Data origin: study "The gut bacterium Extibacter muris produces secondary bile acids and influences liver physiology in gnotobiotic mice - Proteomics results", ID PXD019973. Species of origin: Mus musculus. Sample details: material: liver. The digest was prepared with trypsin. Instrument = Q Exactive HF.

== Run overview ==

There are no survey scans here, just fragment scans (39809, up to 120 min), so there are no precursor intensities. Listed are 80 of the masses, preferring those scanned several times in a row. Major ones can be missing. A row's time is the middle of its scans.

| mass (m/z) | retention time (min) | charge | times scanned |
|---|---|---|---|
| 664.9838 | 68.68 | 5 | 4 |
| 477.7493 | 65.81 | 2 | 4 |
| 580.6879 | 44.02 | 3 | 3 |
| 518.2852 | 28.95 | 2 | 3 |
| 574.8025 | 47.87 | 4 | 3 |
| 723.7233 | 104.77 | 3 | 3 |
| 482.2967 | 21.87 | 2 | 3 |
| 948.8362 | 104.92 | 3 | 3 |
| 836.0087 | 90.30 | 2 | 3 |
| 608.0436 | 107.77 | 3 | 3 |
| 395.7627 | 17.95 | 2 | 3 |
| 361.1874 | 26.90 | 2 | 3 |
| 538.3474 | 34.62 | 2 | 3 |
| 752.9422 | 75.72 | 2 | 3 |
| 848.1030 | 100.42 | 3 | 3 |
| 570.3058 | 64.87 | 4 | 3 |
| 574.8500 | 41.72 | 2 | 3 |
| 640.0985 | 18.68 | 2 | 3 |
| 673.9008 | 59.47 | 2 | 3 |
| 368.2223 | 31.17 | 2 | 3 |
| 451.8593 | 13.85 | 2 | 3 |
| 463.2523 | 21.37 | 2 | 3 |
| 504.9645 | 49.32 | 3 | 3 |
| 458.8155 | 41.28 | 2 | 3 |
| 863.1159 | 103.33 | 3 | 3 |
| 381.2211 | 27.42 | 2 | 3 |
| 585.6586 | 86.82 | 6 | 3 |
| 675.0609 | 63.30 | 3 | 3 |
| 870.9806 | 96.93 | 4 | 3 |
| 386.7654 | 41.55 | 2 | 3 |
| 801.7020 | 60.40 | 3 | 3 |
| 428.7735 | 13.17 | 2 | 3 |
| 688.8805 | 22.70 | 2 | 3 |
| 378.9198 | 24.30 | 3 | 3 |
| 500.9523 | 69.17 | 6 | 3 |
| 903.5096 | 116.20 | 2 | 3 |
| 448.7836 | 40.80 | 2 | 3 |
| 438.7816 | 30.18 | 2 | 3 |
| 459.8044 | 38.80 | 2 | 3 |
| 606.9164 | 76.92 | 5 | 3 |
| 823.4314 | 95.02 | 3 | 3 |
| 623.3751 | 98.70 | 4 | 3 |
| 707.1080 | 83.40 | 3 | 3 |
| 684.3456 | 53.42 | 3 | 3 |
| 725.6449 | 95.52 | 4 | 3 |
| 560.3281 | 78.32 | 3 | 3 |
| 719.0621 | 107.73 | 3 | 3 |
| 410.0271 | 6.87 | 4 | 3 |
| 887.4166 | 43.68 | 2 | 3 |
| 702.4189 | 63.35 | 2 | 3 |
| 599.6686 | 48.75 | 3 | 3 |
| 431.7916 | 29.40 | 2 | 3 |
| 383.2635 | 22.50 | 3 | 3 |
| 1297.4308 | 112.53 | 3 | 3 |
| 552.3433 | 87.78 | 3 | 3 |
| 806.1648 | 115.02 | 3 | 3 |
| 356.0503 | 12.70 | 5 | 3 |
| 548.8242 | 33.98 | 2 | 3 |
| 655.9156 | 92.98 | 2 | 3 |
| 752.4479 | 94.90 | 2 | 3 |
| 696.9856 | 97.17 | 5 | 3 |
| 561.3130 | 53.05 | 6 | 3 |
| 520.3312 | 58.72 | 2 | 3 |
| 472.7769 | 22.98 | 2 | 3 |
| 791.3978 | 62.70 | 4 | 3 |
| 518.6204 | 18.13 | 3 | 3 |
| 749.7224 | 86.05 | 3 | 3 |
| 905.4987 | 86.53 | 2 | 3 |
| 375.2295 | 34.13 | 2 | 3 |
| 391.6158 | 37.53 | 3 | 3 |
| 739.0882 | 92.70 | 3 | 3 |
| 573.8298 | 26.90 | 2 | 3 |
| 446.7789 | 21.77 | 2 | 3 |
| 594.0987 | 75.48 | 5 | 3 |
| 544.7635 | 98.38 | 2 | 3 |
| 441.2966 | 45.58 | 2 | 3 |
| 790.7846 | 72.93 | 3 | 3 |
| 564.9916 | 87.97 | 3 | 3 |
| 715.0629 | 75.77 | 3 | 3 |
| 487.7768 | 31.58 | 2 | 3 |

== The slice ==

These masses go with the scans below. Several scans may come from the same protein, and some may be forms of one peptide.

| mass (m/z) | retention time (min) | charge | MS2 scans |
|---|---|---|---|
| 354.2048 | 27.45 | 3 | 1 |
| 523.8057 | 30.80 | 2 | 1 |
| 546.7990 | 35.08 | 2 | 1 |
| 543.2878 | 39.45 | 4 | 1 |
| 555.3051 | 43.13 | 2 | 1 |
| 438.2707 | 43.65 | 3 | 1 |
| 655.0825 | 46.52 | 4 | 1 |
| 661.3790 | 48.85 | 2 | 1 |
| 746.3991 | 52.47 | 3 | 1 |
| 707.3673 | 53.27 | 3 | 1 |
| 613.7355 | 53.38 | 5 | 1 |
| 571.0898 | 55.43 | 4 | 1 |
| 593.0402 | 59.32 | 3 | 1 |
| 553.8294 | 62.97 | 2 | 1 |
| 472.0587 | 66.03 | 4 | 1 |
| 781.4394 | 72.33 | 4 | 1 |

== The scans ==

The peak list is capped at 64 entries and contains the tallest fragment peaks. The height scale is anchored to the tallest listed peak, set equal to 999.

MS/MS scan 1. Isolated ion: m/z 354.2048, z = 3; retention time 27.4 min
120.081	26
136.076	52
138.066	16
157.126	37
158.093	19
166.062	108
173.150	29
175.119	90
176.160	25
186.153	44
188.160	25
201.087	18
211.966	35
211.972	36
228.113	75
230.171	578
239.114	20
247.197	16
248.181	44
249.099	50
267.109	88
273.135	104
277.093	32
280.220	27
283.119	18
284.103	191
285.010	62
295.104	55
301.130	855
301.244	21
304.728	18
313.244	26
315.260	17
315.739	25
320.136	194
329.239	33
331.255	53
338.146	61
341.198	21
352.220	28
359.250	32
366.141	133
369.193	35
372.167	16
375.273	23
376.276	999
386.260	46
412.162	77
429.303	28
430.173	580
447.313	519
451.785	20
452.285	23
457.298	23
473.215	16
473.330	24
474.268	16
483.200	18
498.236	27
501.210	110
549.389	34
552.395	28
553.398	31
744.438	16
Peak labels: 376.276 is y1 +K(tmt) | 447.313 is y2 +A | 301.130 is b2 +YH | 430.173 is b3 +E | 501.210 is b4 +A | 359.250 is y1-NH3 | 429.303 is y2-H2O | 283.119 is b2-H2O | 412.162 is b3-H2O | 483.200 is b4-H2O | 273.135 is a2 | 473.215 is a4 | 201.087 is int(EA) | 239.114 is int(HE-CO) | 249.099 is int(HE-H2O) | 267.109 is int(HE) | 320.136 is int(HEA-H2O) | 338.146 is int(HEA) | 136.076 is imm Y | 230.171 is cleaved tag
Match: YHEALAK(tmt) (secure)
Protein: Superoxide dismutase [Mn], mitochondrial (Sod2, P09671)

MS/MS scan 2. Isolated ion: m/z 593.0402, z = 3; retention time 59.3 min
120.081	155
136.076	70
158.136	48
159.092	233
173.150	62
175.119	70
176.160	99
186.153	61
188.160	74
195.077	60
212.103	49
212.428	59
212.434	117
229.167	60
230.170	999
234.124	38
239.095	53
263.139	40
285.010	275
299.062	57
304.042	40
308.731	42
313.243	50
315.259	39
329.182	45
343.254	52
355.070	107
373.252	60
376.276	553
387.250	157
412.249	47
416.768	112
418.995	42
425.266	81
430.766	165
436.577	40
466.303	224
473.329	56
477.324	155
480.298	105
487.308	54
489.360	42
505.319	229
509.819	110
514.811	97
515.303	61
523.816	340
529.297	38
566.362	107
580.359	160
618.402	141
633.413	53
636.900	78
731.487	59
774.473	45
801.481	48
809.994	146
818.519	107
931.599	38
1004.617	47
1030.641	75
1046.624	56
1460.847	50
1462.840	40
Peak labels: 376.276 is y1 +K(tmt) | 505.319 is y2 +E | 618.402 is y3 +L | 731.487 is y4 +L | 818.519 is y5 +S | 1004.617 is y7 +SV | 387.250 is b3++ +(tmt)-GK(tmt)E | 430.766 is b4++ +S | 480.298 is b5++ +V | 1046.624 is b6 +S | 523.816 is b6++ | 580.359 is b7++ +L | 636.900 is b8++ +L | 487.308 is y2-H2O | 514.811 is b6-H2O++ | 515.303 is b6-NH3++ | 230.170 is cleaved tag
Match: (tmt)-GK(tmt)ESVSLLEK(tmt) (secure)
Protein: Early endosome antigen 1 (Eea1, Q8BL66)

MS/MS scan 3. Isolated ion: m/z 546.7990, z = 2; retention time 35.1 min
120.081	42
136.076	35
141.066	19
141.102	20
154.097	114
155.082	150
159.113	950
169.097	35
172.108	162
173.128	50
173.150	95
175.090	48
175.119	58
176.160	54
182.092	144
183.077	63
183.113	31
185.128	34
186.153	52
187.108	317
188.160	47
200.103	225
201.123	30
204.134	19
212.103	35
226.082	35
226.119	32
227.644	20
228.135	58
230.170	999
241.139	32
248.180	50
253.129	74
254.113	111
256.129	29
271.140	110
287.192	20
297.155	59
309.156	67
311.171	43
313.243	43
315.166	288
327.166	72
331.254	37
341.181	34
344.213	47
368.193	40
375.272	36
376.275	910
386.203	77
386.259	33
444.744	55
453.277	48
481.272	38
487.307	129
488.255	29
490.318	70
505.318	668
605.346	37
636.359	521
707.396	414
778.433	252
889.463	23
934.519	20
Peak labels: 376.275 is y1 +K(tmt) | 505.318 is y2 +E | 636.359 is y3 +M | 707.396 is y4 +A | 778.433 is y5 +A | 187.108 is b2 +SV | 315.166 is b3 +Q | 386.203 is b4 +A | 487.307 is y2-H2O | 889.463 is y6-NH3 | 444.744 is y6-H2O++ | 169.097 is b2-H2O | 297.155 is b3-H2O | 368.193 is b4-H2O | 159.113 is a2 | 172.108 is int(QA-CO) | 200.103 is int(QA) | 228.135 is int(VQ) | 271.140 is int(QAA) | 230.170 is cleaved tag
Match: SVQAAMEK(tmt) (secure)
Protein: Delta(3,5)-Delta(2,4)-dienoyl-CoA isomerase, mitochondrial (Ech1, O35459)

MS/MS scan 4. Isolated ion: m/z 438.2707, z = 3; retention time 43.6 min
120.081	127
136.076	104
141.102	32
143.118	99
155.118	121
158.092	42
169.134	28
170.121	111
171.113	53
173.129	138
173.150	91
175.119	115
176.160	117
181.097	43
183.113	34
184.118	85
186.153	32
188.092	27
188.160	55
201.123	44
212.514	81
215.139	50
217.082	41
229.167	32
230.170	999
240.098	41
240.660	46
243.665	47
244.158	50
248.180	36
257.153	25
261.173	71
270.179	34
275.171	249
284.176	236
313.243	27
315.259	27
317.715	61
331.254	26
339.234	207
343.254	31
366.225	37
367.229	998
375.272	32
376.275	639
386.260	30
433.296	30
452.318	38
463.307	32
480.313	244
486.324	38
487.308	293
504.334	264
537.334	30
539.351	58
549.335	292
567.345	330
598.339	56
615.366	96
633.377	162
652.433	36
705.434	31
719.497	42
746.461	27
Peak labels: 376.275 is y1 +K(tmt) | 504.334 is y2 +Q | 633.377 is y3 +E | 746.461 is y4 +L | 367.229 is b1 +(tmt)-H | 184.118 is b1++ | 480.313 is b2 +L | 240.660 is b2++ | 567.345 is b3 +S | 284.176 is b3++ | 486.324 is y2-H2O | 487.308 is y2-NH3 | 244.158 is y2-NH3++ | 615.366 is y3-H2O | 549.335 is b3-H2O | 275.171 is b3-H2O++ | 339.234 is a1 | 452.318 is a2 | 539.351 is a3 | 173.129 is int(LS-CO) | 183.113 is int(LS-H2O) | 201.123 is int(LS) | 230.170 is cleaved tag
Match: (tmt)-HLSLEQK(tmt) (secure)
Protein: Early endosome antigen 1 (Eea1, Q8BL66)

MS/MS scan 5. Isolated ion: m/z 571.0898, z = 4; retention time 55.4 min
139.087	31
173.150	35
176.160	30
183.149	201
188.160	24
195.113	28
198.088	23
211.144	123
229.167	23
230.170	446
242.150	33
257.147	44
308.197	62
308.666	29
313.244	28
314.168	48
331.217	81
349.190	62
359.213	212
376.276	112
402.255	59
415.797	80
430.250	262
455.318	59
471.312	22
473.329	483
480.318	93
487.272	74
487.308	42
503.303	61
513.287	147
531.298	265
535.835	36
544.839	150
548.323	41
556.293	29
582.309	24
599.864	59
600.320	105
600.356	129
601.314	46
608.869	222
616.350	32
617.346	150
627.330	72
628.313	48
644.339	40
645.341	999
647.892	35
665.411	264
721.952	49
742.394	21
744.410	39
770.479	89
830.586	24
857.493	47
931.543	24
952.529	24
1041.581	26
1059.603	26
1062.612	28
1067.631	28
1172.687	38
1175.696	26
Peak labels: 376.276 is y1 +K(tmt) | 473.329 is y2 +P | 830.586 is y3 +K(tmt) | 415.797 is y3++ | 480.318 is y4++ +E | 544.839 is y5++ +E | 608.869 is y6++ +Q | 665.411 is y7++ +I | 721.952 is y8++ +I | 770.479 is y9++ +P | 359.213 is b1 +(tmt)-E | 430.250 is b2 +A | 531.298 is b3 +T | 645.341 is b4 +N | 742.394 is b5 +P | 952.529 is b7 +PI | 455.318 is y2-H2O | 471.312 is y4-H2O++ | 535.835 is y5-H2O++ | 599.864 is y6-H2O++ | 600.356 is y6-NH3++ | 513.287 is b3-H2O | 627.330 is b4-H2O | 628.313 is b4-NH3 | 331.217 is a1 | 402.255 is a2 | 503.303 is a3 | 617.346 is a4 | 183.149 is int(PI-CO) | 195.113 is int(PP) | 211.144 is int(PI) | 242.150 is int(IQ) | 308.197 is int(PPI) | 487.308 is int(EK(tmt)) | 616.350 is int(EEK(tmt)) | 744.410 is int(QEEK(tmt)) | 230.170 is cleaved tag
Match: (tmt)-EATNPPIIQEEK(tmt)PK(tmt) (secure)
Protein: Protein disulfide-isomerase A3 (Pdia3, P27773)

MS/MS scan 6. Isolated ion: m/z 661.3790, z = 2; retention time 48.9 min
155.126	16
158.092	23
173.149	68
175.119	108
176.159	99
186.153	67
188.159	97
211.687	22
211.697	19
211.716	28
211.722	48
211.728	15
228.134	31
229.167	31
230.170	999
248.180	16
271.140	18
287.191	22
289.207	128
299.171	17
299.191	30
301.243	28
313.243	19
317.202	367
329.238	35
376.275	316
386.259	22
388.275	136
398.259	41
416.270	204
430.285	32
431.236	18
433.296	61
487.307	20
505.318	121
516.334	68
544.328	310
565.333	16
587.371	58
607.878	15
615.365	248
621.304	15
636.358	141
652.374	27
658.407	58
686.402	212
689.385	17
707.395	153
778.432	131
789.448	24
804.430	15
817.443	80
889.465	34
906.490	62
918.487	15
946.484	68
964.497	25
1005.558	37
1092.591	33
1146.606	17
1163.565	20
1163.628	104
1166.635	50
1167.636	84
Relative to scan 3, the neutral mass is about 229.16 Da heavier. Shared peaks include that scan's y1, y2, y3, y4 and y5. Shifted by that mass: that scan's b2 to 416.270, b3 to 544.328, b4 to 615.365.
Peak labels: 376.275 is y1 +K(tmt) | 505.318 is y2 +E | 636.358 is y3 +M | 707.395 is y4 +A | 778.432 is y5 +A | 906.490 is y6 +Q | 1005.558 is y7 +V | 317.202 is b1 +(tmt)-S | 416.270 is b2 +V | 544.328 is b3 +Q | 615.365 is b4 +A | 686.402 is b5 +A | 817.443 is b6 +M | 946.484 is b7 +E | 487.307 is y2-H2O | 689.385 is y4-H2O | 889.465 is y6-NH3 | 398.259 is b2-H2O | 289.207 is a1 | 388.275 is a2 | 516.334 is a3 | 587.371 is a4 | 658.407 is a5 | 789.448 is a6 | 918.487 is a7 | 652.374 is precursor-H2O++ | 228.134 is int(VQ) | 271.140 is int(QAA) | 299.171 is int(VQA) | 230.170 is cleaved tag
Match: (tmt)-SVQAAMEK(tmt) (secure)
Protein: Delta(3,5)-Delta(2,4)-dienoyl-CoA isomerase, mitochondrial (Ech1, O35459)

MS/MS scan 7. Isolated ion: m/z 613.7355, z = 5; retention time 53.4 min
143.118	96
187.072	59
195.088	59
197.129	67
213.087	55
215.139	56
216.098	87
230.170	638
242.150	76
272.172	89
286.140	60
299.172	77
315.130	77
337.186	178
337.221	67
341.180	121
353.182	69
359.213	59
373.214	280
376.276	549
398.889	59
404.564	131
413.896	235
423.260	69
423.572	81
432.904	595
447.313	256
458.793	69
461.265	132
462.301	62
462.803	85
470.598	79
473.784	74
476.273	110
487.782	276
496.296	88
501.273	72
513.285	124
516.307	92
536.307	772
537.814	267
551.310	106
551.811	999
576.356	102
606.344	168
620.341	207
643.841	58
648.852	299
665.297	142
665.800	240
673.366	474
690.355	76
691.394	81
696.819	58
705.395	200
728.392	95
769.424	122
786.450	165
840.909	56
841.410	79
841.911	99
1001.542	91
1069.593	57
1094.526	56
Peak labels: 376.276 is y1 +K(tmt) | 536.307 is y2 +C(cam) | 673.366 is y3 +H | 337.186 is y3++ | 786.450 is y4 +L | 1001.542 is y6 +SQ | 501.273 is y6++ | 643.841 is y9++ +GEV | 359.213 is b1 +(tmt)-E | 423.260 is b3++ +EK(tmt) | 487.782 is b4++ +E | 551.811 is b5++ +Q | 620.341 is b6++ +H | 413.896 is b6+++ | 648.852 is b7++ +G | 432.904 is b7+++ | 705.395 is b8++ +L | 470.598 is b8+++ | 769.424 is b9++ +Q | 513.285 is b9+++ | 187.072 is int(GE) | 195.088 is int(HG) | 216.098 is int(SQ) | 242.150 is int(LQ) | 286.140 is int(GEV) | 299.172 is int(GLQ) | 315.130 is int(QGE) | 230.170 is cleaved tag
Match: (tmt)-EEK(tmt)EQHGLQLQGEVSQLHC(cam)K(tmt) (secure)
Protein: Early endosome antigen 1 (Eea1, Q8BL66)

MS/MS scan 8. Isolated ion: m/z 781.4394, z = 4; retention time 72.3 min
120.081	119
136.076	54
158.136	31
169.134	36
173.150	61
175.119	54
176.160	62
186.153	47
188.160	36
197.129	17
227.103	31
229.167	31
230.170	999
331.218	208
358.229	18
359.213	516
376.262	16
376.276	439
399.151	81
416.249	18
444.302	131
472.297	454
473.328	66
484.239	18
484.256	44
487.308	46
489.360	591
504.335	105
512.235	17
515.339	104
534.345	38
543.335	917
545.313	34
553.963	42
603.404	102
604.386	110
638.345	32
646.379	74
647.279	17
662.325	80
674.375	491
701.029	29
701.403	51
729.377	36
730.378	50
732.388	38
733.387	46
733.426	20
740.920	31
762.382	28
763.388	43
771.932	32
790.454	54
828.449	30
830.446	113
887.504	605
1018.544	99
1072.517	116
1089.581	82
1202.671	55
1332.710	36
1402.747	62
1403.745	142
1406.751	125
Peak labels: -
Match: no peptide assigned

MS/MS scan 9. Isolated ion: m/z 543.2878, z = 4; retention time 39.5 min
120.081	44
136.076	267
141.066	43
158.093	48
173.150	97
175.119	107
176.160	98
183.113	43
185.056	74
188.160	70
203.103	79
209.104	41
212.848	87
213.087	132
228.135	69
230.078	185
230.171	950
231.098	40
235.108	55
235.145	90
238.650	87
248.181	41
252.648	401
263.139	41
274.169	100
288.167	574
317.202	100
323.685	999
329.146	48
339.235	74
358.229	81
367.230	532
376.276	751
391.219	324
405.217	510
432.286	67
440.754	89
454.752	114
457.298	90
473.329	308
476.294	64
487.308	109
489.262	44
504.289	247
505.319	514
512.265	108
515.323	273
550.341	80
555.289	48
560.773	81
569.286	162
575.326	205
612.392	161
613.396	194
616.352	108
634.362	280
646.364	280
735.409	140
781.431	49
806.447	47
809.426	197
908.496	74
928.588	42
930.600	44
Peak labels: 376.276 is y1 +K(tmt) | 505.319 is y2 +E | 634.362 is y3 +E | 735.409 is y4 +T | 806.447 is y5 +A | 367.230 is b1 +(tmt)-H | 504.289 is b2 +H | 252.648 is b2++ | 575.326 is b3 +A | 288.167 is b3++ | 646.364 is b4 +A | 323.685 is b4++ | 809.426 is b5 +Y | 405.217 is b5++ | 908.496 is b6 +V | 454.752 is b6++ | 512.265 is b7++ +N(deam) | 569.286 is b8++ +N | 487.308 is y2-H2O | 616.352 is y3-H2O | 560.773 is b8-NH3++ | 339.235 is a1 | 476.294 is a2 | 781.431 is a5 | 203.103 is int(TE-CO) | 209.104 is int(HA) | 213.087 is int(TE-H2O) | 228.135 is int(NL) | 230.078 is int(N(deam)N) | 231.098 is int(TE) | 235.108 is int(AY) | 235.145 is int(YV-CO) | 263.139 is int(YV) | 329.146 is int(VN(deam)N) | 136.076 is imm Y | 230.171 is cleaved tag
Match: (tmt)-HHAAYVN(deam)NLNATEEK(tmt) (probable); (tmt)-HHAAYVNN(deam)LNATEEK(tmt) (outside chance)
The doubt is over which residue is modified.
Protein: Superoxide dismutase [Mn], mitochondrial (Sod2, P09671)

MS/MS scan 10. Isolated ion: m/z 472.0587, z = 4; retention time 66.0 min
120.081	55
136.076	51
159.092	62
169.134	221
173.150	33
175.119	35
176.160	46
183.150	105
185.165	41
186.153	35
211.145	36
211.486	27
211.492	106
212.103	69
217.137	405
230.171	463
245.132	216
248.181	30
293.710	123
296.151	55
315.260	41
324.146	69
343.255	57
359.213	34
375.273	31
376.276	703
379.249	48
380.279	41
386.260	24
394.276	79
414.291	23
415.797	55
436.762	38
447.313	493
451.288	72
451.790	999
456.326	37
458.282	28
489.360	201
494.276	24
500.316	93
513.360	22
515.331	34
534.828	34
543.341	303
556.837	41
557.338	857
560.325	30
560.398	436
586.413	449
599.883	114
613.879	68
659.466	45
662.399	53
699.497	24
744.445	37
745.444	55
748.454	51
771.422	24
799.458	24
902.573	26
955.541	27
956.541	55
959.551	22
Peak labels: 376.276 is y1 +K(tmt) | 447.313 is y2 +A | 560.398 is y3 +I | 659.466 is y4 +V | 343.255 is b1 +(tmt)-L | 394.276 is b3++ +SK(tmt) | 902.573 is b4 +D | 451.790 is b4++ | 500.316 is b5++ +P | 557.338 is b6++ +N | 613.879 is b7++ +I | 315.260 is a1 | 212.103 is int(PN) | 560.325 is int(SK(tmt)D) | 230.171 is cleaved tag
Match: (tmt)-LSK(tmt)DPNIVIAK(tmt) (secure)
Protein: Protein disulfide-isomerase A3 (Pdia3, P27773)

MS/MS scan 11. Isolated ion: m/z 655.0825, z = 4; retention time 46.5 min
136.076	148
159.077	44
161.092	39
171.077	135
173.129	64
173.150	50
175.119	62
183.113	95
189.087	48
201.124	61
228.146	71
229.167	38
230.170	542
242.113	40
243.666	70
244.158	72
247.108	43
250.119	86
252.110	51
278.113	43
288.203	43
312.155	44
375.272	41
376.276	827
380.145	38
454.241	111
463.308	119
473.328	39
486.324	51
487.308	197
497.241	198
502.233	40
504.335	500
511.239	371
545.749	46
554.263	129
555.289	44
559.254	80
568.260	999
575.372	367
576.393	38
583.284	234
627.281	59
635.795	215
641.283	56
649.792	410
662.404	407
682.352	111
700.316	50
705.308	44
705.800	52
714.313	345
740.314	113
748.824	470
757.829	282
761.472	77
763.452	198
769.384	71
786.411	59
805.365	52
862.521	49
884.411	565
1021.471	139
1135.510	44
Peak labels: 376.276 is y1 +K(tmt) | 504.335 is y2 +Q | 575.372 is y3 +A | 662.404 is y4 +S | 763.452 is y5 +T | 862.521 is y6 +V | 228.146 is b2 +RA | 454.241 is b4 +PE | 583.284 is b5 +E | 682.352 is b6 +V | 769.384 is b7 +S | 884.411 is b8 +D | 1021.471 is b9 +H | 511.239 is b9++ | 1135.510 is b10 +N | 568.260 is b10++ | 649.792 is b11++ +Y | 714.313 is b12++ +E | 757.829 is b13++ +S | 486.324 is y2-H2O | 487.308 is y2-NH3 | 244.158 is y2-NH3++ | 502.233 is b9-H2O++ | 559.254 is b10-H2O++ | 641.283 is b11-NH3++ | 705.308 is b12-H2O++ | 705.800 is b12-NH3++ | 748.824 is b13-H2O++ | 805.365 is b14-H2O++ | 555.289 is a5 | 159.077 is int(SA) | 161.092 is int(TS-CO) | 171.077 is int(TS-H2O) | 173.129 is int(SI-CO) | 183.113 is int(SI-H2O) | 189.087 is int(TS) | 201.124 is int(SI) | 250.119 is int(NY-CO) | 252.110 is int(HN) | 278.113 is int(NY) | 380.145 is int(YES) | 136.076 is imm Y | 230.170 is cleaved tag
Match: RAPEEVSDHNYESIQVTSAQK(tmt) (secure)
Protein: Delta(3,5)-Delta(2,4)-dienoyl-CoA isomerase, mitochondrial (Ech1, O35459)

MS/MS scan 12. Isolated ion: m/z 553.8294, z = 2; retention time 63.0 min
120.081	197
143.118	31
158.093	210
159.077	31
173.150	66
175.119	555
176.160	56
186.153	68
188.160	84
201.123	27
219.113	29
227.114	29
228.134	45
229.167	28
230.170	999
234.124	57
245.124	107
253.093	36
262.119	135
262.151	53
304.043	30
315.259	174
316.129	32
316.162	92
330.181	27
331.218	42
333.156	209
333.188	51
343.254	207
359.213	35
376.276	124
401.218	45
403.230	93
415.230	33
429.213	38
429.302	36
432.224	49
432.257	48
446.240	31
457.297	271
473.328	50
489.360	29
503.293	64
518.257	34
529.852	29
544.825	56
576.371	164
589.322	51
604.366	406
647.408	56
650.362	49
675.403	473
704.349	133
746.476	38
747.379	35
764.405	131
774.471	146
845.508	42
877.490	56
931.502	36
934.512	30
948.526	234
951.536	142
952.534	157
Peak labels: 175.119 is y1 +R | 262.151 is y2 +S | 333.188 is y3 +A | 432.257 is y4 +V | 503.293 is y5 +A | 650.362 is y6 +F | 764.405 is y7 +N | 343.254 is b1 +(tmt)-L | 457.297 is b2 +N | 604.366 is b3 +F | 675.403 is b4 +A | 774.471 is b5 +V | 845.508 is b6 +A | 158.093 is y1-NH3 | 245.124 is y2-NH3 | 316.162 is y3-NH3 | 415.230 is y4-NH3 | 747.379 is y7-NH3 | 315.259 is a1 | 429.302 is a2 | 576.371 is a3 | 647.408 is a4 | 746.476 is a5 | 544.825 is precursor-H2O++ | 159.077 is int(AS) | 219.113 is int(FA) | 234.124 is int(NF-CO) | 262.119 is int(NF) | 333.156 is int(NFA) | 432.224 is int(NFAV) | 120.081 is imm F | 230.170 is cleaved tag
Match: (tmt)-LNFAVASR (secure)
Protein: Protein disulfide-isomerase A3 (Pdia3, P27773)

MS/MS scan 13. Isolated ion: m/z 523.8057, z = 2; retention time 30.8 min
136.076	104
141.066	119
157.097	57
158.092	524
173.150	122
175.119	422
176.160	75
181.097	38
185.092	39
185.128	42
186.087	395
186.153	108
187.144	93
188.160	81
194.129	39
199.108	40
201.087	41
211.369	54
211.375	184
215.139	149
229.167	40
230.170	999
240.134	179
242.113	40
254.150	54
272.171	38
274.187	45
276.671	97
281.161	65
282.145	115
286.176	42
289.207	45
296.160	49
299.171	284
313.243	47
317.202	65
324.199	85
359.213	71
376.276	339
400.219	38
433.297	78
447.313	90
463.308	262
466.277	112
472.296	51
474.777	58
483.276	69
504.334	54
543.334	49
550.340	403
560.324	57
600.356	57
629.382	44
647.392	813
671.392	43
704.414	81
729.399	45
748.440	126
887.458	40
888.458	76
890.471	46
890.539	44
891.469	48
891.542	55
Peak labels: 376.276 is y1 +K(tmt) | 463.308 is y2 +S | 550.340 is y3 +S | 647.392 is y4 +P | 324.199 is y4++ | 748.440 is y5 +T | 186.087 is b2 +NA | 299.171 is b3 +L | 400.219 is b4 +T | 629.382 is y4-H2O | 281.161 is b3-H2O | 282.145 is b3-NH3 | 158.092 is a2 | 157.097 is int(PS-CO) | 181.097 is int(TP-H2O) | 185.092 is int(PS) | 185.128 is int(AL) | 187.144 is int(LT-CO) | 199.108 is int(TP) | 215.139 is int(LT) | 286.176 is int(ALT) | 230.170 is cleaved tag
Match: NALTPSSK(tmt) (secure)
Protein: Early endosome antigen 1 (Eea1, Q8BL66)

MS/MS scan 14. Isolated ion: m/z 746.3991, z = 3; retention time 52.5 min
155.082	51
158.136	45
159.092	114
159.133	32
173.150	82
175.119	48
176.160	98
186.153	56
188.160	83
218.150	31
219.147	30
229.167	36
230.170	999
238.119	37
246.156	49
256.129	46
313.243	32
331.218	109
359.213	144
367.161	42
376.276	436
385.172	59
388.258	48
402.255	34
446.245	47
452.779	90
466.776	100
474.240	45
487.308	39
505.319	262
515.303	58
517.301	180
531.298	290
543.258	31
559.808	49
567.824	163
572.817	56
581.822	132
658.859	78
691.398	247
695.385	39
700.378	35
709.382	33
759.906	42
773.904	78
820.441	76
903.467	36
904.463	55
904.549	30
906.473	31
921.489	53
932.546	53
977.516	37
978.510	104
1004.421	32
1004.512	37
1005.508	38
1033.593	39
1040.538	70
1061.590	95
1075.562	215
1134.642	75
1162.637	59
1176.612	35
Peak labels: 376.276 is y1 +K(tmt) | 505.319 is y2 +E | 691.398 is y3 +W | 820.441 is y4 +E | 921.489 is y5 +T | 978.510 is y6 +G | 1075.562 is y7 +P | 1176.612 is y8 +T | 359.213 is b1 +(tmt)-E | 446.245 is b2 +S | 402.255 is b3++ +K(tmt) | 932.546 is b4 +E | 466.776 is b4++ | 1061.590 is b5 +E | 531.298 is b5++ | 1162.637 is b6 +T | 581.822 is b6++ | 658.859 is b8++ +PG | 709.382 is b9++ +T | 773.904 is b10++ +E | 487.308 is y2-H2O | 904.463 is y5-NH3 | 572.817 is b6-H2O++ | 700.378 is b9-H2O++ | 331.218 is a1 | 904.549 is a4 | 1033.593 is a5 | 1134.642 is a6 | 155.082 is int(PG) | 238.119 is int(TPG-H2O) | 256.129 is int(TPG) | 385.172 is int(ETPG) | 159.092 is imm W | 230.170 is cleaved tag
Match: (tmt)-ESK(tmt)EETPGTEWEK(tmt) (secure)
Protein: Clathrin light chain B (Cltb, Q6IRU5)

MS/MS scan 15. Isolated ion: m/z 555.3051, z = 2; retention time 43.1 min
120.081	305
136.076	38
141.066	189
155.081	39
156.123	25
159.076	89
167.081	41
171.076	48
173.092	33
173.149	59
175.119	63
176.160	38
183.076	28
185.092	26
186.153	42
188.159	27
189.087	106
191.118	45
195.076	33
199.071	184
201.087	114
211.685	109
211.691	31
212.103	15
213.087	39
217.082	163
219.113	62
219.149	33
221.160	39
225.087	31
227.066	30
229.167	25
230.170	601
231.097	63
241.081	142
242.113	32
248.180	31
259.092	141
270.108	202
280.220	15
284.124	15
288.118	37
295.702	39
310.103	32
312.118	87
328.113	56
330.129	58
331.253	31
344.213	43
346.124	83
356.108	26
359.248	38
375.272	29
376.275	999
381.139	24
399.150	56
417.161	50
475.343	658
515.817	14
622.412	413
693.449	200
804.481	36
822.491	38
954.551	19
Peak labels: 376.275 is y1 +K(tmt) | 475.343 is y2 +V | 622.412 is y3 +F | 693.449 is y4 +A | 822.491 is y5 +E | 159.076 is b2 +AS | 288.118 is b3 +E | 417.161 is b4 +E | 359.248 is y1-NH3 | 804.481 is y5-H2O | 141.066 is b2-H2O | 270.108 is b3-H2O | 399.150 is b4-H2O | 173.092 is int(EA-CO) | 183.076 is int(EA-H2O) | 189.087 is int(SE-CO) | 191.118 is int(AF-CO) | 199.071 is int(SE-H2O) | 201.087 is int(EA) | 217.082 is int(SE) | 219.113 is int(AF) | 231.097 is int(EE-CO) | 241.081 is int(EE-H2O) | 259.092 is int(EE) | 312.118 is int(EEA-H2O) | 328.113 is int(SEE-H2O) | 330.129 is int(EEA) | 346.124 is int(SEE) | 120.081 is imm F | 230.170 is cleaved tag
Match: ASEEAFVK(tmt) (secure)
Protein: Clathrin light chain B (Cltb, Q6IRU5)

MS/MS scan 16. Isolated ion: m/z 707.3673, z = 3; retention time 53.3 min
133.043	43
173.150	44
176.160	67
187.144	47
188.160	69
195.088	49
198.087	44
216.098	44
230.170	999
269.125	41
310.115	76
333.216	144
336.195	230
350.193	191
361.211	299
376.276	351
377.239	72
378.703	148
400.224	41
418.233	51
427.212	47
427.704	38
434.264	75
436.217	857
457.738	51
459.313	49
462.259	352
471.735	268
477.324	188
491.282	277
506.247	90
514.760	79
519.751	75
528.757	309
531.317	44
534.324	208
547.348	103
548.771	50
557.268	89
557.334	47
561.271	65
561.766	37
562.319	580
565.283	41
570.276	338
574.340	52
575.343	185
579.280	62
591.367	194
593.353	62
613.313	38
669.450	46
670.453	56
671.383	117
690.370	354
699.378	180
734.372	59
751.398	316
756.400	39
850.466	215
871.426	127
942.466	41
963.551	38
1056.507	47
Peak labels: 376.276 is y1 +K(tmt) | 477.324 is y2 +T | 591.367 is y3 +N | 751.398 is y4 +C(cam) | 850.466 is y5 +V | 963.551 is y6 +I | 377.239 is b1 +(tmt)-F | 491.282 is b2 +N | 562.319 is b3 +A | 699.378 is b4 +H | 350.193 is b4++ | 756.400 is b5 +G | 378.703 is b5++ | 871.426 is b6 +D | 436.217 is b6++ | 942.466 is b7 +A | 471.735 is b7++ | 1056.507 is b8 +N | 528.757 is b8++ | 579.280 is b9++ +T | 459.313 is y2-H2O | 574.340 is y3-NH3 | 734.372 is y4-NH3 | 427.212 is b6-H2O++ | 427.704 is b6-NH3++ | 519.751 is b8-H2O++ | 570.276 is b9-H2O++ | 534.324 is a3 | 671.383 is a4 | 195.088 is int(HG) | 198.087 is int(NT-H2O) | 216.098 is int(NT) | 310.115 is int(HGD) | 133.043 is imm C(cam) | 230.170 is cleaved tag
Match: (tmt)-FNAHGDANTIVC(cam)NTK(tmt) (secure)
Protein: Galectin-1 (Lgals1, P16045)

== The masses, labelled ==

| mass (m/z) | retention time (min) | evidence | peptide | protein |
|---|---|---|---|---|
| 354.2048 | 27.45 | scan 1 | YHEALAK(tmt) | Sod2 |
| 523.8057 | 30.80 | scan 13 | NALTPSSK(tmt) | Eea1 |
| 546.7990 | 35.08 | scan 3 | SVQAAMEK(tmt) | Ech1 |
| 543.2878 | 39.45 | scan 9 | (tmt)-HHAAYVN(deam)NLNATEEK(tmt) (site uncertain) | Sod2 |
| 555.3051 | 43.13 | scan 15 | ASEEAFVK(tmt) | Cltb |
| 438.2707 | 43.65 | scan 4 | (tmt)-HLSLEQK(tmt) | Eea1 |
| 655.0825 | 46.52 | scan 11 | RAPEEVSDHNYESIQVTSAQK(tmt) | Ech1 |
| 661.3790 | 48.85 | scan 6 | (tmt)-SVQAAMEK(tmt) | Ech1 |
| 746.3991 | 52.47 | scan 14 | (tmt)-ESK(tmt)EETPGTEWEK(tmt) | Cltb |
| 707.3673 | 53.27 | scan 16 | (tmt)-FNAHGDANTIVC(cam)NTK(tmt) | Lgals1 |
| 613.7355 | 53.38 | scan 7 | (tmt)-EEK(tmt)EQHGLQLQGEVSQLHC(cam)K(tmt) | Eea1 |
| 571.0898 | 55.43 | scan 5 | (tmt)-EATNPPIIQEEK(tmt)PK(tmt) | Pdia3 |
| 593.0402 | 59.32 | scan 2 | (tmt)-GK(tmt)ESVSLLEK(tmt) | Eea1 |
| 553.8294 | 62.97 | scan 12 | (tmt)-LNFAVASR | Pdia3 |
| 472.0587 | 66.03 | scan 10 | (tmt)-LSK(tmt)DPNIVIAK(tmt) | Pdia3 |
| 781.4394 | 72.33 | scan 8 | unknown | - |

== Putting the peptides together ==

- Scans 1 and 9: 2 peptides of Superoxide dismutase [Mn], mitochondrial (Sod2, P09671). These scans cover residues 54-75 of its 222 residues.
- Scans 2, 4, 7 and 13: 4 peptides of Early endosome antigen 1 (Eea1, Q8BL66). These scans cover residues 403-422, 535-544, 718-724 and 1389-1396 of its 1411 residues.
- Scans 3, 6 and 11: 2 peptides of Delta(3,5)-Delta(2,4)-dienoyl-CoA isomerase, mitochondrial (Ech1, O35459). These scans cover residues 44-64 and 309-316 of its 327 residues.
- Scans 5, 10 and 12: 3 peptides of Protein disulfide-isomerase A3 (Pdia3, P27773). These scans cover residues 297-304, 423-433 and 483-496 of its 505 residues.
- Scans 14 and 15: 2 peptides of Clathrin light chain B (Cltb, Q6IRU5). These scans cover residues 174-194 of its 229 residues.